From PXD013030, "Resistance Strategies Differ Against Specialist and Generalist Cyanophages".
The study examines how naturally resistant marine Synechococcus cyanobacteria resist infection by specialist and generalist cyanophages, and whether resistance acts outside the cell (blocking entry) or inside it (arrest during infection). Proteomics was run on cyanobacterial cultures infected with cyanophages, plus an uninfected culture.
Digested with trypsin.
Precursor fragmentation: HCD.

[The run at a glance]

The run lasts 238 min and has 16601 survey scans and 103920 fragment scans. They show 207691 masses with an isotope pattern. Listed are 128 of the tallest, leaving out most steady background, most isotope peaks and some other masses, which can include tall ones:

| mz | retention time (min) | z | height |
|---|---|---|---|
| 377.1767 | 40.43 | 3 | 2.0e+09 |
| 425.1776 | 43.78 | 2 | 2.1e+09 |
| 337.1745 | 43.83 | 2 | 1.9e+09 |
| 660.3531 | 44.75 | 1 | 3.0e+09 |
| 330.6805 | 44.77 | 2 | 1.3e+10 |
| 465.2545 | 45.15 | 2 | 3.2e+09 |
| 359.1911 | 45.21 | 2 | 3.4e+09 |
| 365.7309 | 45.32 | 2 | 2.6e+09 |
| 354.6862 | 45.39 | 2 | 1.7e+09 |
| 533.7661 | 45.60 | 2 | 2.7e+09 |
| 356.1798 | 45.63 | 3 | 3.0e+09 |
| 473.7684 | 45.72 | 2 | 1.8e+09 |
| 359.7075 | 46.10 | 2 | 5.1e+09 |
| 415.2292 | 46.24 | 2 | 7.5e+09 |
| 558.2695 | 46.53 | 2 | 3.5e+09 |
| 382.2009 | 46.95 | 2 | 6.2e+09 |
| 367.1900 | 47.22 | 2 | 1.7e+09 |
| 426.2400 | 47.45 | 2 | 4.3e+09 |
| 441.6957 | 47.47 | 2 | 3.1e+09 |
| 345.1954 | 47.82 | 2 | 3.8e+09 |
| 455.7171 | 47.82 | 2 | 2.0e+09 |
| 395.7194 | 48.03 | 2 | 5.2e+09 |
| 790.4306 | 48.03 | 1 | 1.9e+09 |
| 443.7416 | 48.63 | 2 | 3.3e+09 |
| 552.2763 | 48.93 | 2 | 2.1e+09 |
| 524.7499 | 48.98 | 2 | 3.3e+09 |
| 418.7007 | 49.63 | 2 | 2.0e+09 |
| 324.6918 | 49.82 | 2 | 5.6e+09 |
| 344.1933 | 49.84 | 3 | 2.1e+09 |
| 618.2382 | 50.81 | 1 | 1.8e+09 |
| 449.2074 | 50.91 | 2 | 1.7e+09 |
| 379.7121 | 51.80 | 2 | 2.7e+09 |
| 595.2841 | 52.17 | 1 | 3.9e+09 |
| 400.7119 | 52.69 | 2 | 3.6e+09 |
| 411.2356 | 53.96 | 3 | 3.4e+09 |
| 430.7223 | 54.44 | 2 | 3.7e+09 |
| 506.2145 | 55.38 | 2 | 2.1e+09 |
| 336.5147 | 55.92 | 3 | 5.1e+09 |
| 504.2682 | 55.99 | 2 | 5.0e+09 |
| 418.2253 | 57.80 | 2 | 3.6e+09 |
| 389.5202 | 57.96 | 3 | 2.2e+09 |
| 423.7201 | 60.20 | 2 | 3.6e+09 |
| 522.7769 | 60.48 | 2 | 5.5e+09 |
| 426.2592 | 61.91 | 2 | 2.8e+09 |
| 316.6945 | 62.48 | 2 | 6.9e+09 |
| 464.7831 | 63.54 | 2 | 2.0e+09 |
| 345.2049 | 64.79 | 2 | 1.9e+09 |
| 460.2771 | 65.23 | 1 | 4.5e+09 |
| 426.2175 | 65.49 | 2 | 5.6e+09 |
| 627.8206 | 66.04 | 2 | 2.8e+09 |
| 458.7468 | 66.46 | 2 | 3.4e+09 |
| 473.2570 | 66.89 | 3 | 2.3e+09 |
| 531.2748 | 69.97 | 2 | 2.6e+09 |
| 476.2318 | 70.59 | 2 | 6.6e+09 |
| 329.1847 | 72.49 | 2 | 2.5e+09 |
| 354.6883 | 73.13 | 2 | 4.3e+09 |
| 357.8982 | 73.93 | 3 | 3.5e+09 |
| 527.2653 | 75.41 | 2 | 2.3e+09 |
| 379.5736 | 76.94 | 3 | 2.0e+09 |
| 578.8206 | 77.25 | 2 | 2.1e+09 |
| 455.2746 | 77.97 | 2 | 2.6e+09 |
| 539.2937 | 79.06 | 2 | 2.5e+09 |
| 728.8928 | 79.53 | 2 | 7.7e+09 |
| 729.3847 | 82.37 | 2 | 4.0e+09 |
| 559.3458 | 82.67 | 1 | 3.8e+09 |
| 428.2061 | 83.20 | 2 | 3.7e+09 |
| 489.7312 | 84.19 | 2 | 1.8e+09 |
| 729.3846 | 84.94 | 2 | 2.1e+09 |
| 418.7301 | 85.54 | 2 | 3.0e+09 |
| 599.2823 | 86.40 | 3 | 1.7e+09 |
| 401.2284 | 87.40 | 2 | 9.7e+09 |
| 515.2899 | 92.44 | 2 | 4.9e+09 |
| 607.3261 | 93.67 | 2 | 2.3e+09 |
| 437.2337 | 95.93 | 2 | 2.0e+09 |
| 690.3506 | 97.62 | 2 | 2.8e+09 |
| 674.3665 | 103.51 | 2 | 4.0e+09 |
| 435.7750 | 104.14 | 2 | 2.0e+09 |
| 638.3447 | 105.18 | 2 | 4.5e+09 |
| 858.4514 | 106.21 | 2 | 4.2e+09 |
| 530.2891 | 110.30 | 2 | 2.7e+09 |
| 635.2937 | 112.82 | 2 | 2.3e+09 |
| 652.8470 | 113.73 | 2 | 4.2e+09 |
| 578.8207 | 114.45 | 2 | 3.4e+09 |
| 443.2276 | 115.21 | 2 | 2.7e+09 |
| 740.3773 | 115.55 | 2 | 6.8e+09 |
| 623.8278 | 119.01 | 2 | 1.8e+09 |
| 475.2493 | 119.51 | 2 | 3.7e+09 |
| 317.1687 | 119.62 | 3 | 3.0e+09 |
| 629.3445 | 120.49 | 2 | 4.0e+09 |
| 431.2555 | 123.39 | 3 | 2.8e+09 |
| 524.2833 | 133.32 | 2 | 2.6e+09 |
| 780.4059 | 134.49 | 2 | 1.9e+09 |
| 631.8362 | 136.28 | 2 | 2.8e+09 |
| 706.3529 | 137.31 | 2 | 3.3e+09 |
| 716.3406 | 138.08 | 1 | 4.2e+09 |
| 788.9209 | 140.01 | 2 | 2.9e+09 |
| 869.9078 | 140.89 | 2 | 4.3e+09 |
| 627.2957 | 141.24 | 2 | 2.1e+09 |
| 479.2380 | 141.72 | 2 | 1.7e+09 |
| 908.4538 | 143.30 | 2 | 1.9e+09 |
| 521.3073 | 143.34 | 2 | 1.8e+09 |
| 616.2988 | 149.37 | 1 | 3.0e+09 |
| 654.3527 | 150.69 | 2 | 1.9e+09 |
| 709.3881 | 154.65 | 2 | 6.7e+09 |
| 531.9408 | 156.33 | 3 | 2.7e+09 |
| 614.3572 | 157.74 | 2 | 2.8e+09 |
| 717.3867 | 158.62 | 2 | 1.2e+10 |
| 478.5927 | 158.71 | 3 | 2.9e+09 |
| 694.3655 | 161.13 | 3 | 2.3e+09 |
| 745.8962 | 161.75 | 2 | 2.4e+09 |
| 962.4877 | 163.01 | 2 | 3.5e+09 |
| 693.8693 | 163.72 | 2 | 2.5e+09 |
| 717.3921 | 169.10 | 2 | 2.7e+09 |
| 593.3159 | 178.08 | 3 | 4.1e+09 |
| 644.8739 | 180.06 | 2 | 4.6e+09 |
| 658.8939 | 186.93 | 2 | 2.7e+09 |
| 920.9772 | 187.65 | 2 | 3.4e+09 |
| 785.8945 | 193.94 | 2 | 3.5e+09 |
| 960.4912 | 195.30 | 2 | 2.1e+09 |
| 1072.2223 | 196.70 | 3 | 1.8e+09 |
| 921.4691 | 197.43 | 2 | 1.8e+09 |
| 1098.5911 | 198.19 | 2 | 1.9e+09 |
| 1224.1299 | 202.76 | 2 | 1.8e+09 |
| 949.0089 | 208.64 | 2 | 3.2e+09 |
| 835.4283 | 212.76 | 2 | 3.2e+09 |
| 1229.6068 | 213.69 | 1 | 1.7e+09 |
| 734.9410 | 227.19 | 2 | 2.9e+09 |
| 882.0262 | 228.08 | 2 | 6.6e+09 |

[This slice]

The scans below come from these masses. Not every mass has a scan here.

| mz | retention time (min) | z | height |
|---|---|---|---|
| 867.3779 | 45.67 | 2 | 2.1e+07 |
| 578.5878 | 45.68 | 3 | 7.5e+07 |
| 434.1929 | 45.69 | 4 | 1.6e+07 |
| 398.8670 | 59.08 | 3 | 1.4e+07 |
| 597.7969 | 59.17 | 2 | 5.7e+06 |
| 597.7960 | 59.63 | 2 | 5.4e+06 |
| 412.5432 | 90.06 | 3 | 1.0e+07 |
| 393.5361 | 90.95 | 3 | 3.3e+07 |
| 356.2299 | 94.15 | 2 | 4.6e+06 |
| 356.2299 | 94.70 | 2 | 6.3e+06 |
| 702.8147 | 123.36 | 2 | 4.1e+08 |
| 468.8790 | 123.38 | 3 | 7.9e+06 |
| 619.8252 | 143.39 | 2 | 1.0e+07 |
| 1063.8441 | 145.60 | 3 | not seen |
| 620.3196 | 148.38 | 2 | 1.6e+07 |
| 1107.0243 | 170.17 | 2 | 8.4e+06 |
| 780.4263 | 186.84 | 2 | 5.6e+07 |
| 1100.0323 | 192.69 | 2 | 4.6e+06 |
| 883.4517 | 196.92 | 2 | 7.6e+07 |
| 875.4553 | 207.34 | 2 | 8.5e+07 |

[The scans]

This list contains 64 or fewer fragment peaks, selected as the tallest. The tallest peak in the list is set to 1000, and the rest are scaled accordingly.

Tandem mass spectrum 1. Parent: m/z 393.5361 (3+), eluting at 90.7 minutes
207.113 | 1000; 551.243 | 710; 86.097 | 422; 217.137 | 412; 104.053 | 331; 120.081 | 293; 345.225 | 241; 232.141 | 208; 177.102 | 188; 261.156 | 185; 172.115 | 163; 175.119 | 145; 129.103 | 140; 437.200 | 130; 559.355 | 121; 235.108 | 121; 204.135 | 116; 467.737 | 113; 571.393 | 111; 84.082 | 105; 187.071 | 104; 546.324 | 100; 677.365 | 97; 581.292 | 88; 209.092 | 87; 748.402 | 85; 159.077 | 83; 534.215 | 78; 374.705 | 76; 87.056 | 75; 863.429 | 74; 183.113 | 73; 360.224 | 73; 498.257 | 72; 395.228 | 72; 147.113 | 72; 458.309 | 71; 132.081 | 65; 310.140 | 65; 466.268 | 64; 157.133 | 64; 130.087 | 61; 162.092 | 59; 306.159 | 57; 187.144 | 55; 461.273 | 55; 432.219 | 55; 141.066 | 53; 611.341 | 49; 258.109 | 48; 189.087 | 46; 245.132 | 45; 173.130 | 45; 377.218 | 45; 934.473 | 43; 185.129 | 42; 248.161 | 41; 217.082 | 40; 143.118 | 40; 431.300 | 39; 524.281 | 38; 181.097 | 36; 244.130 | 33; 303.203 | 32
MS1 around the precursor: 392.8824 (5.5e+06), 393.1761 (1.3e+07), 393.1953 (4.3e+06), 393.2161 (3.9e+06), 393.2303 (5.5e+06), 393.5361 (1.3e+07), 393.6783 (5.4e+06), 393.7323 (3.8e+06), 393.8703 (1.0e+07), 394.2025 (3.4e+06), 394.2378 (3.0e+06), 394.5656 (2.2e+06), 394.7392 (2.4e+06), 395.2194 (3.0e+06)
Possible peptides:
1. MIADAMDKVGK [99%]
Fragment assignments: 147.113 (y1); 204.135 (y2); 303.203 (y3); 431.300 (y4); 546.324 (y5); 677.365 (y6); 748.402 (y7); 374.705 (y7^2); 863.429 (y8); 432.219 (y8^2); 934.473 (y9); 467.737 (y9^2); 524.281 (y10^2); 245.132 (b2); 129.103 (y1-18); 130.087 (y1-17); 217.137 (a2); 258.109 (internal ADA); 84.082 (imm(K-17)); 86.097 (imm(L/I)); 104.053 (imm(M))

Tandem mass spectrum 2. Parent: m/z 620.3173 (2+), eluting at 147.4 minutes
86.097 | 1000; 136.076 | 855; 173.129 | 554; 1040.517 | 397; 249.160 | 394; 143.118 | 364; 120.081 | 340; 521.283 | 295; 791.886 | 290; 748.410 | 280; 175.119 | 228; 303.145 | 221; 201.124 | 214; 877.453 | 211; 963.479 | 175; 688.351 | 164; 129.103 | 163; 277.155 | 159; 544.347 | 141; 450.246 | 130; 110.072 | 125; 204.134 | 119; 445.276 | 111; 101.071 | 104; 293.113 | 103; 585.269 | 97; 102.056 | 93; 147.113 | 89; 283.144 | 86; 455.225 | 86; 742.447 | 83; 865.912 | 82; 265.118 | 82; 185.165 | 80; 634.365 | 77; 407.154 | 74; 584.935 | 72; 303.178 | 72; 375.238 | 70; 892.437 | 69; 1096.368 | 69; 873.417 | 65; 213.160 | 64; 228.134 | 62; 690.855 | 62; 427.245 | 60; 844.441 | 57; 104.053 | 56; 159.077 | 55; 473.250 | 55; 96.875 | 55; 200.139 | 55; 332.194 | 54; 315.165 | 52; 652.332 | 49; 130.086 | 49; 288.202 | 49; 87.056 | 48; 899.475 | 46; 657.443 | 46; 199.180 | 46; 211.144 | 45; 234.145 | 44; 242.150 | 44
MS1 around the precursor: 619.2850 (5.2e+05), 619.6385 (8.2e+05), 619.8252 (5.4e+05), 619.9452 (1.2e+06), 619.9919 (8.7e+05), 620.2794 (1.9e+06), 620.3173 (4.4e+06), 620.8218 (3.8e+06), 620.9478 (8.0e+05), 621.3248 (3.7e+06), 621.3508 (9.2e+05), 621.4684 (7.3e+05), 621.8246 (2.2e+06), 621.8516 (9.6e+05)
Possible peptides:
1. LYAGFPLEN[Deamidated]SK [65%]
Fragment assignments: 147.113 (y1); 234.145 (y2); 688.351 (y6); 892.437 (y8); 963.479 (y9); 277.155 (b2); 129.103 (y1-18); 130.086 (y1-17); 249.160 (a2); 86.097 (imm(L/I)); 102.056 (imm(E)); 120.081 (imm(F)); 136.076 (imm(Y))

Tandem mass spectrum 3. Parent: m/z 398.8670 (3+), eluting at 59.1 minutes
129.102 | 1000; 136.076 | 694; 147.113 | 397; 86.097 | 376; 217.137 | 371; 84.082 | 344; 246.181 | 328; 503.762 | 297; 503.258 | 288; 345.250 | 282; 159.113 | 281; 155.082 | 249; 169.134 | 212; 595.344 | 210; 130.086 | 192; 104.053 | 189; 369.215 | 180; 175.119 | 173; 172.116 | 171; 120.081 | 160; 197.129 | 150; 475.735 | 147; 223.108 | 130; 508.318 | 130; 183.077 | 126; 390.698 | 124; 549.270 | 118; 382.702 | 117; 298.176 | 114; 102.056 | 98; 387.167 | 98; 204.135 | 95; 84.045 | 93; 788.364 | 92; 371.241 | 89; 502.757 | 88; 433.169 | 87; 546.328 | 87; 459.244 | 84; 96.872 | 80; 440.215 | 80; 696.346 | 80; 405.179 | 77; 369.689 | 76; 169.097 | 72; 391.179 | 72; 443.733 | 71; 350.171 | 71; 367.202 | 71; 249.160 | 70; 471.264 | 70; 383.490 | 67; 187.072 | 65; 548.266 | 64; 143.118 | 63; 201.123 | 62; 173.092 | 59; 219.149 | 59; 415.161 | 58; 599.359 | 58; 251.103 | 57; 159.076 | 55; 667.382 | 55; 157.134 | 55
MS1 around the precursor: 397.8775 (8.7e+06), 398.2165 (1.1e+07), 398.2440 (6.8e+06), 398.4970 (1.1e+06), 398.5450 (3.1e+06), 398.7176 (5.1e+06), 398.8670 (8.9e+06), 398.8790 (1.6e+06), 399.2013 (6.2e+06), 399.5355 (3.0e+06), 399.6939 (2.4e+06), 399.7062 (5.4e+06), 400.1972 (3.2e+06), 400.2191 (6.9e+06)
Relative to scan 1, the neutral mass is about 15.99 Da heavier. Recurring here: scan 1's y1, y2 and y5. Moved by the same mass, divided by the ion's charge: that scan's y7^2 to 382.702, y8^2 to 440.215, y9^2 to 475.735.
Possible peptides:
1. MIADAM[Oxidation]DKVGK [99%]
Fragment assignments: 147.113 (y1); 204.135 (y2); 546.328 (y5); 382.702 (y7^2); 440.215 (y8^2); 475.735 (y9^2); 129.102 (y1-18); 130.086 (y1-17); 443.733 (y9-64^2); 217.137 (a2); 84.082 (imm(K-17)); 86.097 (imm(L/I)); 104.053 (imm(M))

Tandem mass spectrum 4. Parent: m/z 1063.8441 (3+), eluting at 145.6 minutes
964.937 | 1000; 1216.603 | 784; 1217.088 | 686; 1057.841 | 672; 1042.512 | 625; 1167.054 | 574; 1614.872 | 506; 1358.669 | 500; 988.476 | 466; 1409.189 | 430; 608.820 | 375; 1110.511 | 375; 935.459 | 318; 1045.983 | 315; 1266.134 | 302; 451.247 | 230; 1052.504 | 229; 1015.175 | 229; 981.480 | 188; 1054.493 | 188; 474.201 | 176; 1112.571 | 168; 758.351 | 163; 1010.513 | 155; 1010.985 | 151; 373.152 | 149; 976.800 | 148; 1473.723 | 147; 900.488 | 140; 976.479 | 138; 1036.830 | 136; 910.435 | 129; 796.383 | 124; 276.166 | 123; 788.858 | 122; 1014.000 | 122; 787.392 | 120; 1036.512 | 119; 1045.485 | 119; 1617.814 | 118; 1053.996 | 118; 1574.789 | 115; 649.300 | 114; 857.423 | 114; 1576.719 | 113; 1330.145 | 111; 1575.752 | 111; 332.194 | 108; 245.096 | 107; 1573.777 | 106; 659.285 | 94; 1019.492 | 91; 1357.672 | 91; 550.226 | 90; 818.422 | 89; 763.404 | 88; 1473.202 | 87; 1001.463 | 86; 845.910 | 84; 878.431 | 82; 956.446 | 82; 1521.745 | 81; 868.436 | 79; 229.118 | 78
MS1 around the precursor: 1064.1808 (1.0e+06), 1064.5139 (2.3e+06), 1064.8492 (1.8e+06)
Possible peptides:
1. M[Oxidation]PQTGQVVLEDGVEVGC[Carbamidomethyl]GSTIDRPSVGETR [99%]
Fragment assignments: 276.166 (y2); 451.247 (y8^2); 796.383 (y15^2); 845.910 (y16^2); 910.435 (y17^2); 988.476 (y19^2); 1045.983 (y20^2); 1110.511 (y21^2); 1167.054 (y22^2); 1216.603 (y23^2); 1266.134 (y24^2); 1330.145 (y25^2); 1358.669 (y26^2); 1409.189 (y27^2); 1473.202 (y28^2); 1521.745 (y29^2); 245.096 (b2); 373.152 (b3); 474.201 (b4); 659.285 (b6); 758.351 (b7); 857.423 (b8); 1112.571 (y10-17); 1357.672 (y13-17); 1042.512 (parent-64^3); 1057.841 (parent-18^3); 229.118 (internal VE)

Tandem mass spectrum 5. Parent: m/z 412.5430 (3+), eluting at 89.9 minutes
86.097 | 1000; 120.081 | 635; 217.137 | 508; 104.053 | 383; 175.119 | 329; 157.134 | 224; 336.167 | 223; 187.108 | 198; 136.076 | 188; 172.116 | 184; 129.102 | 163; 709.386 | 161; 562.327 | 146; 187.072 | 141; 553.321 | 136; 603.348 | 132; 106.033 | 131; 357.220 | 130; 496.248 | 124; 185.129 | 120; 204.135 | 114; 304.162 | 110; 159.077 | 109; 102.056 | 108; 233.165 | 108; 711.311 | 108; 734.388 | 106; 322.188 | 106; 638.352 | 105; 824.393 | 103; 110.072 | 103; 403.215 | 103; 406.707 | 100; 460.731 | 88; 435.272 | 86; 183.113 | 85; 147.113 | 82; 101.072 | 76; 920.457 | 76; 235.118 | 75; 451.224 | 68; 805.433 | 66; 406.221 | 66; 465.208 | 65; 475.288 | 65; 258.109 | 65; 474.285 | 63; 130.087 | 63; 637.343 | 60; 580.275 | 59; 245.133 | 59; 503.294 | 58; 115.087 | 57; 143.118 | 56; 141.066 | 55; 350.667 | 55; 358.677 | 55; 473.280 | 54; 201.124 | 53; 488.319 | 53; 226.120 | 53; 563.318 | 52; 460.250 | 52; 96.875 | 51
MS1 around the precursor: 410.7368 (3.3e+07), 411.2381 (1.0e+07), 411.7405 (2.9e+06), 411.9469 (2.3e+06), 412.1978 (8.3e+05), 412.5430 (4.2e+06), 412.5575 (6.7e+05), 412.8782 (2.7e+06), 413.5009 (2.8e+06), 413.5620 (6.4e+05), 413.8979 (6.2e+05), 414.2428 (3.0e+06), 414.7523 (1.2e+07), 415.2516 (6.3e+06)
Against scan 1, this peptide measures about 57.02 Da heavier. Shared peaks include scan 1's b2, y1 and y2. Moved by the same mass, divided by the ion's charge: scan 1's y4 to 488.319, y5 to 603.348, y6 to 734.388, y7 to 805.433, y7^2 to 403.215.
Possible peptides:
1. MIADAMDK[Carbamidomethyl]VGK [70%]
Fragment assignments: 147.113 (y1); 204.135 (y2); 488.319 (y4); 603.348 (y5); 734.388 (y6); 805.433 (y7); 403.215 (y7^2); 920.457 (y8); 460.731 (y8^2); 496.248 (y9^2); 245.133 (b2); 129.102 (y1-18); 130.087 (y1-17); 187.108 (y2-17); 217.137 (a2); 258.109 (internal ADA); 86.097 (imm(L/I)); 104.053 (imm(M))

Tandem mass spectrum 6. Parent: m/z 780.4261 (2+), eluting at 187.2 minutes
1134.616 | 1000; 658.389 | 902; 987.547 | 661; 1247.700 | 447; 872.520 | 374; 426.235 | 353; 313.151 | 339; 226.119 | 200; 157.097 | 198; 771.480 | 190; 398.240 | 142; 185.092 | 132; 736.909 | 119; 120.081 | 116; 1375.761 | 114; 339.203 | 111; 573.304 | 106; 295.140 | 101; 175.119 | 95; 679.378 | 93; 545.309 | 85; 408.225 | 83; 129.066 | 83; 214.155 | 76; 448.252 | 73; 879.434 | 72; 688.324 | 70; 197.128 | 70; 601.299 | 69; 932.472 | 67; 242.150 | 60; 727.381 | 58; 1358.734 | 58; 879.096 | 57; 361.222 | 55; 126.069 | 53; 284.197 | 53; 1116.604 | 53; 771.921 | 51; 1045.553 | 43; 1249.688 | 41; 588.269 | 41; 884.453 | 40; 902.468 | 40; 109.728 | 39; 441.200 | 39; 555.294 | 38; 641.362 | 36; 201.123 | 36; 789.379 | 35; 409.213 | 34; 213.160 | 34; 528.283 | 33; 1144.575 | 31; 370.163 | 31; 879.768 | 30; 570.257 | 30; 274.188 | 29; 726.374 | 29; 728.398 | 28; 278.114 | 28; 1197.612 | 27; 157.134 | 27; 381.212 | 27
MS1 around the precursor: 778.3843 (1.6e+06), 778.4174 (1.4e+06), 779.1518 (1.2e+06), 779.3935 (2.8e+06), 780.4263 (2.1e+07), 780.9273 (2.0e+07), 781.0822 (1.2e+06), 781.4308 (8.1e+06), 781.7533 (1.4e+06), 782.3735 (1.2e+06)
Possible peptides:
1. SPQLFDTLPLSSVR [99%]
Fragment assignments: 175.119 (y1); 274.188 (y2); 361.222 (y3); 448.252 (y4); 658.389 (y6); 771.480 (y7); 872.520 (y8); 987.547 (y9); 1134.616 (y10); 1247.700 (y11); 1375.761 (y12); 736.909 (y13^2); 185.092 (b2); 313.151 (b3); 426.235 (b4); 573.304 (b5); 688.324 (b6); 789.379 (b7); 902.468 (b8); 641.362 (y6-17); 1116.604 (y10-18); 1358.734 (y12-17); 679.378 (y12-18^2); 728.398 (y13-17^2); 295.140 (b3-18); 408.225 (b4-18); 409.213 (b4-17); 555.294 (b5-18); 884.453 (b8-18); 157.097 (a2); 398.240 (a4); 545.309 (a5); 201.123 (internal LS); 214.155 (internal QL-28); 226.119 (internal PQ); 242.150 (internal QL); 339.203 (internal PQL); 601.299 (internal PQLFD); 120.081 (imm(F))

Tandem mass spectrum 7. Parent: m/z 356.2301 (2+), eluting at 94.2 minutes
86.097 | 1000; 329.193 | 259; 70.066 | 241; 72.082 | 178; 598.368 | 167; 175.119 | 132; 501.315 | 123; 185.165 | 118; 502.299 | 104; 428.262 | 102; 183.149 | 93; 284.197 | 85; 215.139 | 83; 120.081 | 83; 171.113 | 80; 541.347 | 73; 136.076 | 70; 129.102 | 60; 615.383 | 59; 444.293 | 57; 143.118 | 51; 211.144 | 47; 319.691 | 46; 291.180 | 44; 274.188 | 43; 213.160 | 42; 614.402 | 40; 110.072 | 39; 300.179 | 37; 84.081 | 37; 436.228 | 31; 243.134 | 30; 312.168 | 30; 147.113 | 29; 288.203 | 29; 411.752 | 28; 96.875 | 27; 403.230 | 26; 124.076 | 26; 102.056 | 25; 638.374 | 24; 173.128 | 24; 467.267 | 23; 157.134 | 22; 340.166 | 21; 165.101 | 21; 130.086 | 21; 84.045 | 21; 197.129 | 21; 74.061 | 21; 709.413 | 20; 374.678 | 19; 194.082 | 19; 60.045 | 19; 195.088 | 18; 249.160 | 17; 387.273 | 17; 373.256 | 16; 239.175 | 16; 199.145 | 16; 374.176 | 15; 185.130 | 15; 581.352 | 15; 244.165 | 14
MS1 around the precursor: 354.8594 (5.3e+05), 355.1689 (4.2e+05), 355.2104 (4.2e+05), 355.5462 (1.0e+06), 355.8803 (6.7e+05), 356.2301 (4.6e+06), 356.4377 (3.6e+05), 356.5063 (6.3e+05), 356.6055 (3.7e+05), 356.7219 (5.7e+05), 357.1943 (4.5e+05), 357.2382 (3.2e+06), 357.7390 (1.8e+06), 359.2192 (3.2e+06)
Possible peptides:
1. VAPAVVR [98%]
Fragment assignments: 175.119 (y1); 274.188 (y2); 373.256 (y3); 444.293 (y4); 541.347 (y5); 171.113 (b2); 143.118 (a2); 70.066 (imm(P)); 72.082 (imm(V))

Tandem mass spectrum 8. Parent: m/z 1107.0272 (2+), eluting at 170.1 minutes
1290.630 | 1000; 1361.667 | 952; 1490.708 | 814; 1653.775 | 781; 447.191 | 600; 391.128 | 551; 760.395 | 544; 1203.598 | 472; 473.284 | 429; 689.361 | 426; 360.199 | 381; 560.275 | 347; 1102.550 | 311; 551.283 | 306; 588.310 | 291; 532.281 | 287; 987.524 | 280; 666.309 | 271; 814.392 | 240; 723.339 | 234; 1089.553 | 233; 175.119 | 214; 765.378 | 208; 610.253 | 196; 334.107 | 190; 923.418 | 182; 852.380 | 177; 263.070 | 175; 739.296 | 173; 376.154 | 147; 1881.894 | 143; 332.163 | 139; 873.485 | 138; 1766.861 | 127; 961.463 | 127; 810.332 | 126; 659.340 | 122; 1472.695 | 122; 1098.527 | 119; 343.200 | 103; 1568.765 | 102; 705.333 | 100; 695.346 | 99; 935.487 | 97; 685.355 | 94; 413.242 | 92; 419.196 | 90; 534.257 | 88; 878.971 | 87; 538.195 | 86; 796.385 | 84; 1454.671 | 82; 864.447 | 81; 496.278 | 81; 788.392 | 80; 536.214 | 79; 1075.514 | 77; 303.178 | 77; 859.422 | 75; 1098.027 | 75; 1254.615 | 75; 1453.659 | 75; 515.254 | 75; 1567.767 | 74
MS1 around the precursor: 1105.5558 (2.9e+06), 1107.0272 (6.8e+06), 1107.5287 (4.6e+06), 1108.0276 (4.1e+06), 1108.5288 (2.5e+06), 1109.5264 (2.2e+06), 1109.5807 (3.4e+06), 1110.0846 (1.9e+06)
Possible peptides:
1. IAM[Oxidation]DLYEASTDNLATDLGQR [99%]
Fragment assignments: 175.119 (y1); 303.178 (y2); 360.199 (y3); 473.284 (y4); 588.310 (y5); 689.361 (y6); 760.395 (y7); 873.485 (y8); 987.524 (y9); 1102.550 (y10); 1203.598 (y11); 1290.630 (y12); 1361.667 (y13); 1490.708 (y14); 1653.775 (y15); 1766.861 (y16); 1881.894 (y17); 332.163 (b3); 447.191 (b4); 560.275 (b5); 723.339 (b6); 852.380 (b7); 923.418 (b8); 1453.659 (b13); 1472.695 (y14-18); 496.278 (b5-64); 659.340 (b6-64); 705.333 (b6-18); 859.422 (b8-64); 419.196 (a4); 532.281 (a5); 695.346 (a6); 1098.027 (parent-18^2); 263.070 (internal M[Oxidation]D); 334.107 (internal AM[Oxidation]D); 376.154 (internal M[Oxidation]DL); 1098.527 (parent-18^2 iso1); 1454.671 (b13 iso1)

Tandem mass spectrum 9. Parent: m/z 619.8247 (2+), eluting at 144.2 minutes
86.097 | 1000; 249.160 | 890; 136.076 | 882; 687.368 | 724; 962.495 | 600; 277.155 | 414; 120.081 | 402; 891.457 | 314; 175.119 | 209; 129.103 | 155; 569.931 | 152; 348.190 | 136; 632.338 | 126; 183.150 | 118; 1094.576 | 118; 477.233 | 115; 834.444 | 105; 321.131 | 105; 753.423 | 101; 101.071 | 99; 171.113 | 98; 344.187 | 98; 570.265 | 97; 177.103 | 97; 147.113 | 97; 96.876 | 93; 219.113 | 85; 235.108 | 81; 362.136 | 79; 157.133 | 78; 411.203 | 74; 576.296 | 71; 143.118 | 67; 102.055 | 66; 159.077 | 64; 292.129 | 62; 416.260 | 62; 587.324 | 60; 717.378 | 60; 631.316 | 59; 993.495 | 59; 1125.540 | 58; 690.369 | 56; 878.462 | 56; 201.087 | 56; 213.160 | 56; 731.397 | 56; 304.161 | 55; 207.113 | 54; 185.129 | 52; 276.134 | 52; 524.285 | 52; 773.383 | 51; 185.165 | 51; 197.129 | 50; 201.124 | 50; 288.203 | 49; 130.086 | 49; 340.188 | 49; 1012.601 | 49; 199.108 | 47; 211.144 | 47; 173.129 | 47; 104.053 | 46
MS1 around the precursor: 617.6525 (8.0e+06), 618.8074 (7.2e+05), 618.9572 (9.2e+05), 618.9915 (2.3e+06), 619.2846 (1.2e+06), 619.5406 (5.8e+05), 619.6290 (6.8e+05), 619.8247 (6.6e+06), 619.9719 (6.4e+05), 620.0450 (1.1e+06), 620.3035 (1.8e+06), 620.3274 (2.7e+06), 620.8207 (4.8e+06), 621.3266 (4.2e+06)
Possible peptides:
1. LYAGFPLENSK [99%]
Fragment assignments: 147.113 (y1); 477.233 (y4); 687.368 (y6); 344.187 (y6^2); 834.444 (y7); 962.495 (y9); 1125.540 (y10); 277.155 (b2); 348.190 (b3); 891.457 (b8); 129.103 (y1-18); 130.086 (y1-17); 631.316 (b6-18); 249.160 (a2); 183.150 (internal PL-28); 207.113 (internal YA-28); 211.144 (internal PL); 235.108 (internal YA); 276.134 (internal AGF); 292.129 (internal YAG); 340.188 (internal PLE); 86.097 (imm(L/I)); 102.055 (imm(E)); 120.081 (imm(F)); 136.076 (imm(Y))

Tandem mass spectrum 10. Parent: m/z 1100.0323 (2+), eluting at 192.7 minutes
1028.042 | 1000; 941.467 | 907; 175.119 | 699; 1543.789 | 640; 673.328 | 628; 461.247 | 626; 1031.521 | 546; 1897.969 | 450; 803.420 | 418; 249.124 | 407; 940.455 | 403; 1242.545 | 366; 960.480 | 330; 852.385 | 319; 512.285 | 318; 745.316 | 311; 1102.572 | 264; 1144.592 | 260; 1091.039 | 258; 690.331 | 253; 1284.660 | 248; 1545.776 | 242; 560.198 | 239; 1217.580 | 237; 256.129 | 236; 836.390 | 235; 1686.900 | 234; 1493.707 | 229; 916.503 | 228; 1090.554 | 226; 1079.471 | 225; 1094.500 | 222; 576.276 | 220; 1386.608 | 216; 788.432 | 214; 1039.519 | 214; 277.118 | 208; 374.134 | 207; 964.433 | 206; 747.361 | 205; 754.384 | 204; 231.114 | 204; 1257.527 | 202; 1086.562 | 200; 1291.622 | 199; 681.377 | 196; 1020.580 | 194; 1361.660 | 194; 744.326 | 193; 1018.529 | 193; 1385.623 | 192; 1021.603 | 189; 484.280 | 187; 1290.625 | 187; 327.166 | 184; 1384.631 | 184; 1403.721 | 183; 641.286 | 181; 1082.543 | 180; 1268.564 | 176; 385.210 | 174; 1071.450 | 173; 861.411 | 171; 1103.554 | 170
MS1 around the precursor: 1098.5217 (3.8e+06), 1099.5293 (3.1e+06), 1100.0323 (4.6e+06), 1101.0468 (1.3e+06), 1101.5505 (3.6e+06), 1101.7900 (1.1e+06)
Possible peptides:
1. IAMDLYEASTDNLATDLGQR at M+2 [40%]
2. APSSSSNRFSDSLRETWNR at M+2 [10%]
Fragment assignments (first sequence): 175.119 (y1); 1290.625 (y12); 1361.660 (y13); 836.390 (b7); 1291.622 (y12 iso1)

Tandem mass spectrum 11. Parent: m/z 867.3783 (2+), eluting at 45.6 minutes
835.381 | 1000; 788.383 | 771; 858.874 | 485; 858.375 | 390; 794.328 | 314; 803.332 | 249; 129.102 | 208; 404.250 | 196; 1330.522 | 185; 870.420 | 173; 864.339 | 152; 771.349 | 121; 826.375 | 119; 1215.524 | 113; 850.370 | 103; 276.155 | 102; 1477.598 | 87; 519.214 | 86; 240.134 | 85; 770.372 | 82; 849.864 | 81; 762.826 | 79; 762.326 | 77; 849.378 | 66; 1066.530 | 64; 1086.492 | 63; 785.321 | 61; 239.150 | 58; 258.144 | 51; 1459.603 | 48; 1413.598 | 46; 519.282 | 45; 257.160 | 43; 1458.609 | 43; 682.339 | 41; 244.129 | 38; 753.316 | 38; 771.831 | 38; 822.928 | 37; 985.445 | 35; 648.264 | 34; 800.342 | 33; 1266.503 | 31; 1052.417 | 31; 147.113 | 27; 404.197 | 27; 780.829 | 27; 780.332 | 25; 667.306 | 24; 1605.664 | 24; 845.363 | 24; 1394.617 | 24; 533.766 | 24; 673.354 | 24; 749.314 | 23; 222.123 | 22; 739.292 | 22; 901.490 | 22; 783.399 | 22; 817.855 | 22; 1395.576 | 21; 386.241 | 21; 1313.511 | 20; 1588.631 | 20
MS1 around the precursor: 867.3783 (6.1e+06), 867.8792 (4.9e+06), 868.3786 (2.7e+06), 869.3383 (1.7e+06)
Possible peptides:
1. KQM[Oxidation]DETDSTYDKEK [99%]
Fragment assignments: 147.113 (y1); 276.155 (y2); 404.250 (y3); 519.282 (y4); 682.339 (y5); 870.420 (y7); 985.445 (y8); 1086.492 (y9); 1215.524 (y10); 1477.598 (y12); 1605.664 (y13); 803.332 (y13^2); 257.160 (b2); 404.197 (b3); 648.264 (b5); 749.314 (b6); 864.339 (b7); 1052.417 (b9); 1330.522 (b11); 1458.609 (b12); 794.328 (b13^2); 129.102 (y1-18); 258.144 (y2-18); 386.241 (y3-18); 1413.598 (y12-64); 1459.603 (y12-18); 1588.631 (y13-17); 239.150 (b2-18); 240.134 (b2-17); 800.342 (b7-64); 1266.503 (b11-64); 785.321 (b13-18^2); 835.381 (parent-64^2); 858.375 (parent-18^2); 858.874 (parent-17^2); 244.129 (internal DK)

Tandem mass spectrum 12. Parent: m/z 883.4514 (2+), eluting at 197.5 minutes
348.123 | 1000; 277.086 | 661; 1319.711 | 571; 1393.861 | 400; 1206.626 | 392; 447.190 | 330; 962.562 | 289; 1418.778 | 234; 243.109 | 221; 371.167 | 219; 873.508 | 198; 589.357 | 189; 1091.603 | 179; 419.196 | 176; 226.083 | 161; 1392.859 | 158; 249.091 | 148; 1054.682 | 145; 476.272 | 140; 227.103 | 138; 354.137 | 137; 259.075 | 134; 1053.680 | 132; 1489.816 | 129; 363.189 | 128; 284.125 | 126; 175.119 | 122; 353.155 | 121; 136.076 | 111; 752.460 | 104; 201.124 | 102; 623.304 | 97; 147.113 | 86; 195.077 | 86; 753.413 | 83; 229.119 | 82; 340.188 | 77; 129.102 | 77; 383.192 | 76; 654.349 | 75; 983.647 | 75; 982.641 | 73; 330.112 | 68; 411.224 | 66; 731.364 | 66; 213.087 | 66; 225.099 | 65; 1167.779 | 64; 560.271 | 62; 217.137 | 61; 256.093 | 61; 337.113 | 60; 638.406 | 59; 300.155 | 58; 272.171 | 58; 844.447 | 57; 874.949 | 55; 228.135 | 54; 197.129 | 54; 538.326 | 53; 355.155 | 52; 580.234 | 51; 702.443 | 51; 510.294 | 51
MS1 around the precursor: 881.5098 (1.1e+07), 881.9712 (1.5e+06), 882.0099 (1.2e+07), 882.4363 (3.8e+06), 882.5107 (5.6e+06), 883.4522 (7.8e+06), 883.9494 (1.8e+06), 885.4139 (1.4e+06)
Possible peptides:
1. M[Oxidation]EAVLDEPYILLTDK [99%]
Fragment assignments: 147.113 (y1); 363.189 (y3); 476.272 (y4); 589.357 (y5); 702.443 (y6); 962.562 (y8); 1091.603 (y9); 1206.626 (y10); 1319.711 (y11); 1418.778 (y12); 1489.816 (y13); 277.086 (b2); 348.123 (b3); 447.190 (b4); 560.271 (b5); 129.102 (y1-18); 213.087 (b2-64); 259.075 (b2-18); 284.125 (b3-64); 330.112 (b3-18); 383.192 (b4-64); 249.091 (a2); 419.196 (a4); 201.124 (internal LD-28); 227.103 (internal EP); 229.119 (internal LD); 300.155 (internal EAV); 136.076 (imm(Y))

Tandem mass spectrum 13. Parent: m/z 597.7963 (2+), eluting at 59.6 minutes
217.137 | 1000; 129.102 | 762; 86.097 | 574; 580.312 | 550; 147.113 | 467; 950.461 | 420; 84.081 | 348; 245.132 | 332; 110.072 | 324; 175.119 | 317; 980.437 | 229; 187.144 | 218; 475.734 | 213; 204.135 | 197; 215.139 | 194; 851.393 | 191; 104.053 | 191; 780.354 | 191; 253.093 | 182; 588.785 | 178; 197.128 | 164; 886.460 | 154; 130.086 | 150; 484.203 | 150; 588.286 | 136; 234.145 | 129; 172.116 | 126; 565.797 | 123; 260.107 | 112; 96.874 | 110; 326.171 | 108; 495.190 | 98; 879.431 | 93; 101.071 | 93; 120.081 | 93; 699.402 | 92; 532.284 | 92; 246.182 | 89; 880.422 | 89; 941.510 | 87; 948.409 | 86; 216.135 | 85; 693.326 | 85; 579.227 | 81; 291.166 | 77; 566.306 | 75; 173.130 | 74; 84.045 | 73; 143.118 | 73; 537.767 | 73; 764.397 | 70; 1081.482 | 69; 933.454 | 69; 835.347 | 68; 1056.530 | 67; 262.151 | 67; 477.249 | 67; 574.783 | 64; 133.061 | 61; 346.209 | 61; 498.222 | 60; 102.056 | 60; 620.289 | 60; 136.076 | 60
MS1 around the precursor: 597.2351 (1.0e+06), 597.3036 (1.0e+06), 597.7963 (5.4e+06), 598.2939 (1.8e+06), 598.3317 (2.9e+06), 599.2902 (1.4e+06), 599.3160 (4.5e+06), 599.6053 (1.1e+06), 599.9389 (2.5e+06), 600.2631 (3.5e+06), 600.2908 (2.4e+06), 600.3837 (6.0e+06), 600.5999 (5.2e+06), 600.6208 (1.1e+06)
The same neutral mass as scan 3, at another charge. Shared peaks include scan 3's y1, y2 and y9^2.
Possible peptides:
1. MIADAM[Oxidation]DKVGK [99%]
Fragment assignments: 147.113 (y1); 204.135 (y2); 764.397 (y7); 879.431 (y8); 950.461 (y9); 475.734 (y9^2); 245.132 (b2); 129.102 (y1-18); 130.086 (y1-17); 886.460 (y9-64); 217.137 (a2); 565.797 (parent-64^2); 84.081 (imm(K-17)); 86.097 (imm(L/I)); 104.053 (imm(M))

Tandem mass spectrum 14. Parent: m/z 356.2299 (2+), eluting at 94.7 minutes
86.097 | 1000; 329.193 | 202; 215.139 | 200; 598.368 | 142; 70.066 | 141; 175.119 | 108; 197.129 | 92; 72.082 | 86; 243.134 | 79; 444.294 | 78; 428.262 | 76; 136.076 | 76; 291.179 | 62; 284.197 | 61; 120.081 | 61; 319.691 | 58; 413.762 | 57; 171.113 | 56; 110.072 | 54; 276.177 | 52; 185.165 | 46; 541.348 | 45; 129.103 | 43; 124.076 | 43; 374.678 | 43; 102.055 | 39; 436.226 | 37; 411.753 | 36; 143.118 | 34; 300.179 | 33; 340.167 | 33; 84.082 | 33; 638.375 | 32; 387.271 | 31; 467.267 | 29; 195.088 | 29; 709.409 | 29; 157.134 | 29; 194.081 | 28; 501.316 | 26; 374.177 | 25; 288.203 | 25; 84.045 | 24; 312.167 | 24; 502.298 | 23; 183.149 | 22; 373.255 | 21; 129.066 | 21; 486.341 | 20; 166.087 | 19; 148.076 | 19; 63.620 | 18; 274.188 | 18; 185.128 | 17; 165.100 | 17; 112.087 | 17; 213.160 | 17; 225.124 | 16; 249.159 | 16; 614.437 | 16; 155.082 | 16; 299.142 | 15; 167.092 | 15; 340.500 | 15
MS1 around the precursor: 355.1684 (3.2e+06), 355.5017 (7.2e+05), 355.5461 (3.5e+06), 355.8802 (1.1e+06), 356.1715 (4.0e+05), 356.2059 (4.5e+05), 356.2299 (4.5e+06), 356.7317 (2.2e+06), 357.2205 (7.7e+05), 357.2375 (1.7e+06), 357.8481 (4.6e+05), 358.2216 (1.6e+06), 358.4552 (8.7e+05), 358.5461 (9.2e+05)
The same precursor as scan 7 and at about the same time. Shared peaks include scan 7's b2, y1, y2, y3, y4 and y5.
Possible peptides:
1. VAPAVVR [95%]
Fragment assignments: 175.119 (y1); 274.188 (y2); 373.255 (y3); 444.294 (y4); 541.348 (y5); 171.113 (b2); 143.118 (a2); 70.066 (imm(P)); 72.082 (imm(V)); 112.087 (imm(R-17))

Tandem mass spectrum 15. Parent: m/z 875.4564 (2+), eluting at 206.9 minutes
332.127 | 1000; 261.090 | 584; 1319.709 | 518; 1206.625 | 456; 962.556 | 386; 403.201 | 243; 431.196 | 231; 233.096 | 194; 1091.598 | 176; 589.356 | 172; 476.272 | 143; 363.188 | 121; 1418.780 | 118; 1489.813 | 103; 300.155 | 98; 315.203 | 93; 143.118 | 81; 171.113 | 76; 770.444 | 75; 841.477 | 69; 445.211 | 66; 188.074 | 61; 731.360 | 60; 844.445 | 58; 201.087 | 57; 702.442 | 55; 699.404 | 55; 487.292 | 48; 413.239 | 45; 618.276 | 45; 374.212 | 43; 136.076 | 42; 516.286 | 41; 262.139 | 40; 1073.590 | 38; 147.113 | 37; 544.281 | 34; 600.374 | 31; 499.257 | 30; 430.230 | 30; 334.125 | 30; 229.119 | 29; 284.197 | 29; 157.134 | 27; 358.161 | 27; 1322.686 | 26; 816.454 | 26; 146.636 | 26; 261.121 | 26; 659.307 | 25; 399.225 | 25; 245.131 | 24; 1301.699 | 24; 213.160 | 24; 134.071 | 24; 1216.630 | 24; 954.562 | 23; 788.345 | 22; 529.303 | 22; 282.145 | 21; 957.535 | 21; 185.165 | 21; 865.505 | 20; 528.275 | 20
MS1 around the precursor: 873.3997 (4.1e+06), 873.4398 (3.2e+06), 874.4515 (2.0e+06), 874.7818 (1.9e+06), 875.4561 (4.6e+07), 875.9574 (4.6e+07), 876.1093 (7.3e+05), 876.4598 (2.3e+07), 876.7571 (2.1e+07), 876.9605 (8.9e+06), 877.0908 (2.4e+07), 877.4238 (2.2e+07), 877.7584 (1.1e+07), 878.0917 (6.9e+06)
Against scan 12, the neutral mass is about 15.99 Da lighter. Recurring here: that scan's y5, y6, y8, y9, y10, y11, y12 and y13. Moved by the same mass: scan 12's b2 to 261.090, b3 to 332.127, b4 to 431.196, b5 to 544.281.
Possible peptides:
1. MEAVLDEPYILLTDK [99%]
Fragment assignments: 147.113 (y1); 262.139 (y2); 363.188 (y3); 476.272 (y4); 589.356 (y5); 702.442 (y6); 865.505 (y7); 962.556 (y8); 1091.598 (y9); 1206.625 (y10); 1319.709 (y11); 1418.780 (y12); 1489.813 (y13); 261.090 (b2); 332.127 (b3); 431.196 (b4); 544.281 (b5); 659.307 (b6); 788.345 (b7); 1073.590 (y9-18); 1301.699 (y11-18); 233.096 (a2); 403.201 (a4); 516.286 (a5); 143.118 (internal AV-28); 171.113 (internal AV); 185.165 (internal VL-28); 201.087 (internal EA); 213.160 (internal VL); 229.119 (internal LD); 261.121 (internal PY); 282.145 (internal EAV-18); 284.197 (internal AVL); 300.155 (internal EAV); 358.161 (internal LDE); 399.225 (internal AVLD); 413.239 (internal EAVL); 487.292 (internal PYIL); 600.374 (internal PYILL); 136.076 (imm(Y))

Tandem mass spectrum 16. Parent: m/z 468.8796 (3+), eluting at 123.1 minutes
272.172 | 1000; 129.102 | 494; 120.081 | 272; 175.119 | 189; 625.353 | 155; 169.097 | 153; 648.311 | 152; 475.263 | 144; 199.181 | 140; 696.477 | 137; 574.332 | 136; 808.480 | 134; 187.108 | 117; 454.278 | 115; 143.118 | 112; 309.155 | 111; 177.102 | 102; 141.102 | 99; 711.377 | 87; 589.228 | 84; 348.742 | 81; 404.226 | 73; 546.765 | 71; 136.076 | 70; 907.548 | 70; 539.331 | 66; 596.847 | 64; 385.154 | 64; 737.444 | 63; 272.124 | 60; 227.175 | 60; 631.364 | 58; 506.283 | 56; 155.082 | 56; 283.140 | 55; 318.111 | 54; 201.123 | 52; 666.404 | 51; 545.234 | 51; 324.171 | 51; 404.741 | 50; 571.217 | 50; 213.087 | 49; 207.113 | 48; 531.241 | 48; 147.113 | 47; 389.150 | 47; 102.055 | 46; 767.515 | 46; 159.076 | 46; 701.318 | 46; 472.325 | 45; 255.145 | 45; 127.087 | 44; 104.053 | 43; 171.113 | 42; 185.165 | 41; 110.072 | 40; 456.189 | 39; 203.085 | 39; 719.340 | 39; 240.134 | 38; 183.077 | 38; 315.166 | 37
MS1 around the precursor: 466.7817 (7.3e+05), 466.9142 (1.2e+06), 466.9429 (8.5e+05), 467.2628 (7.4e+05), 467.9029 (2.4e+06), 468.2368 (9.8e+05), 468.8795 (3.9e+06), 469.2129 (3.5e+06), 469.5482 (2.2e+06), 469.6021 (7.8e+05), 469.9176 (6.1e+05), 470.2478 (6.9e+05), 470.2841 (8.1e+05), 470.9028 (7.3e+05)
Possible peptides:
1. EAAMADPANFDPR [99%]
Fragment assignments: 175.119 (y1); 272.172 (y2); 648.311 (y5); 719.340 (y6); 272.124 (b3); 589.228 (b6); 255.145 (y2-17); 183.077 (b2-18); 385.154 (b4-18); 456.189 (b5-18); 571.217 (b6-18); 102.055 (a1); 283.140 (internal PAN); 318.111 (internal MAD); 389.150 (internal AMAD); 545.234 (internal PANFD); 104.053 (imm(M)); 120.081 (imm(F))

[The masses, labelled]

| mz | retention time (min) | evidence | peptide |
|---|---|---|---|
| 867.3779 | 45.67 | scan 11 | KQM[Oxidation]DETDSTYDKEK |
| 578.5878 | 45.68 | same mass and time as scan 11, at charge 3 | KQM[Oxidation]DETDSTYDKEK |
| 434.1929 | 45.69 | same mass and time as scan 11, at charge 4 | KQM[Oxidation]DETDSTYDKEK |
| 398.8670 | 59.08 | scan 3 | MIADAM[Oxidation]DKVGK |
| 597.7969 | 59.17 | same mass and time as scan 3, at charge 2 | MIADAM[Oxidation]DKVGK |
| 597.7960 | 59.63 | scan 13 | MIADAM[Oxidation]DKVGK |
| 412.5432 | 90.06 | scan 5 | MIADAMDK[Carbamidomethyl]VGK (uncertain) |
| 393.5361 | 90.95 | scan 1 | MIADAMDKVGK |
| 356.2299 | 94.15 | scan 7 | VAPAVVR |
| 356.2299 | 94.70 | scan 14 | VAPAVVR |
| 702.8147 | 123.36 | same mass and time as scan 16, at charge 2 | EAAMADPANFDPR |
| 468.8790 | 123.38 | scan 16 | EAAMADPANFDPR |
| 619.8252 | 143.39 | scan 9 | LYAGFPLENSK |
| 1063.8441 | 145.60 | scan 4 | M[Oxidation]PQTGQVVLEDGVEVGC[Carbamidomethyl]GSTIDRPSVGETR |
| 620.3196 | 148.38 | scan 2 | LYAGFPLEN[Deamidated]SK (uncertain) |
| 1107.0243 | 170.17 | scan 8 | IAM[Oxidation]DLYEASTDNLATDLGQR |
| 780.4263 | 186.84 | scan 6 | SPQLFDTLPLSSVR |
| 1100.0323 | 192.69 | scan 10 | IAMDLYEASTDNLATDLGQR at M+2 (only a guess) |
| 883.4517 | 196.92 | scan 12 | M[Oxidation]EAVLDEPYILLTDK |
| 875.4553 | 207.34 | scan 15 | MEAVLDEPYILLTDK |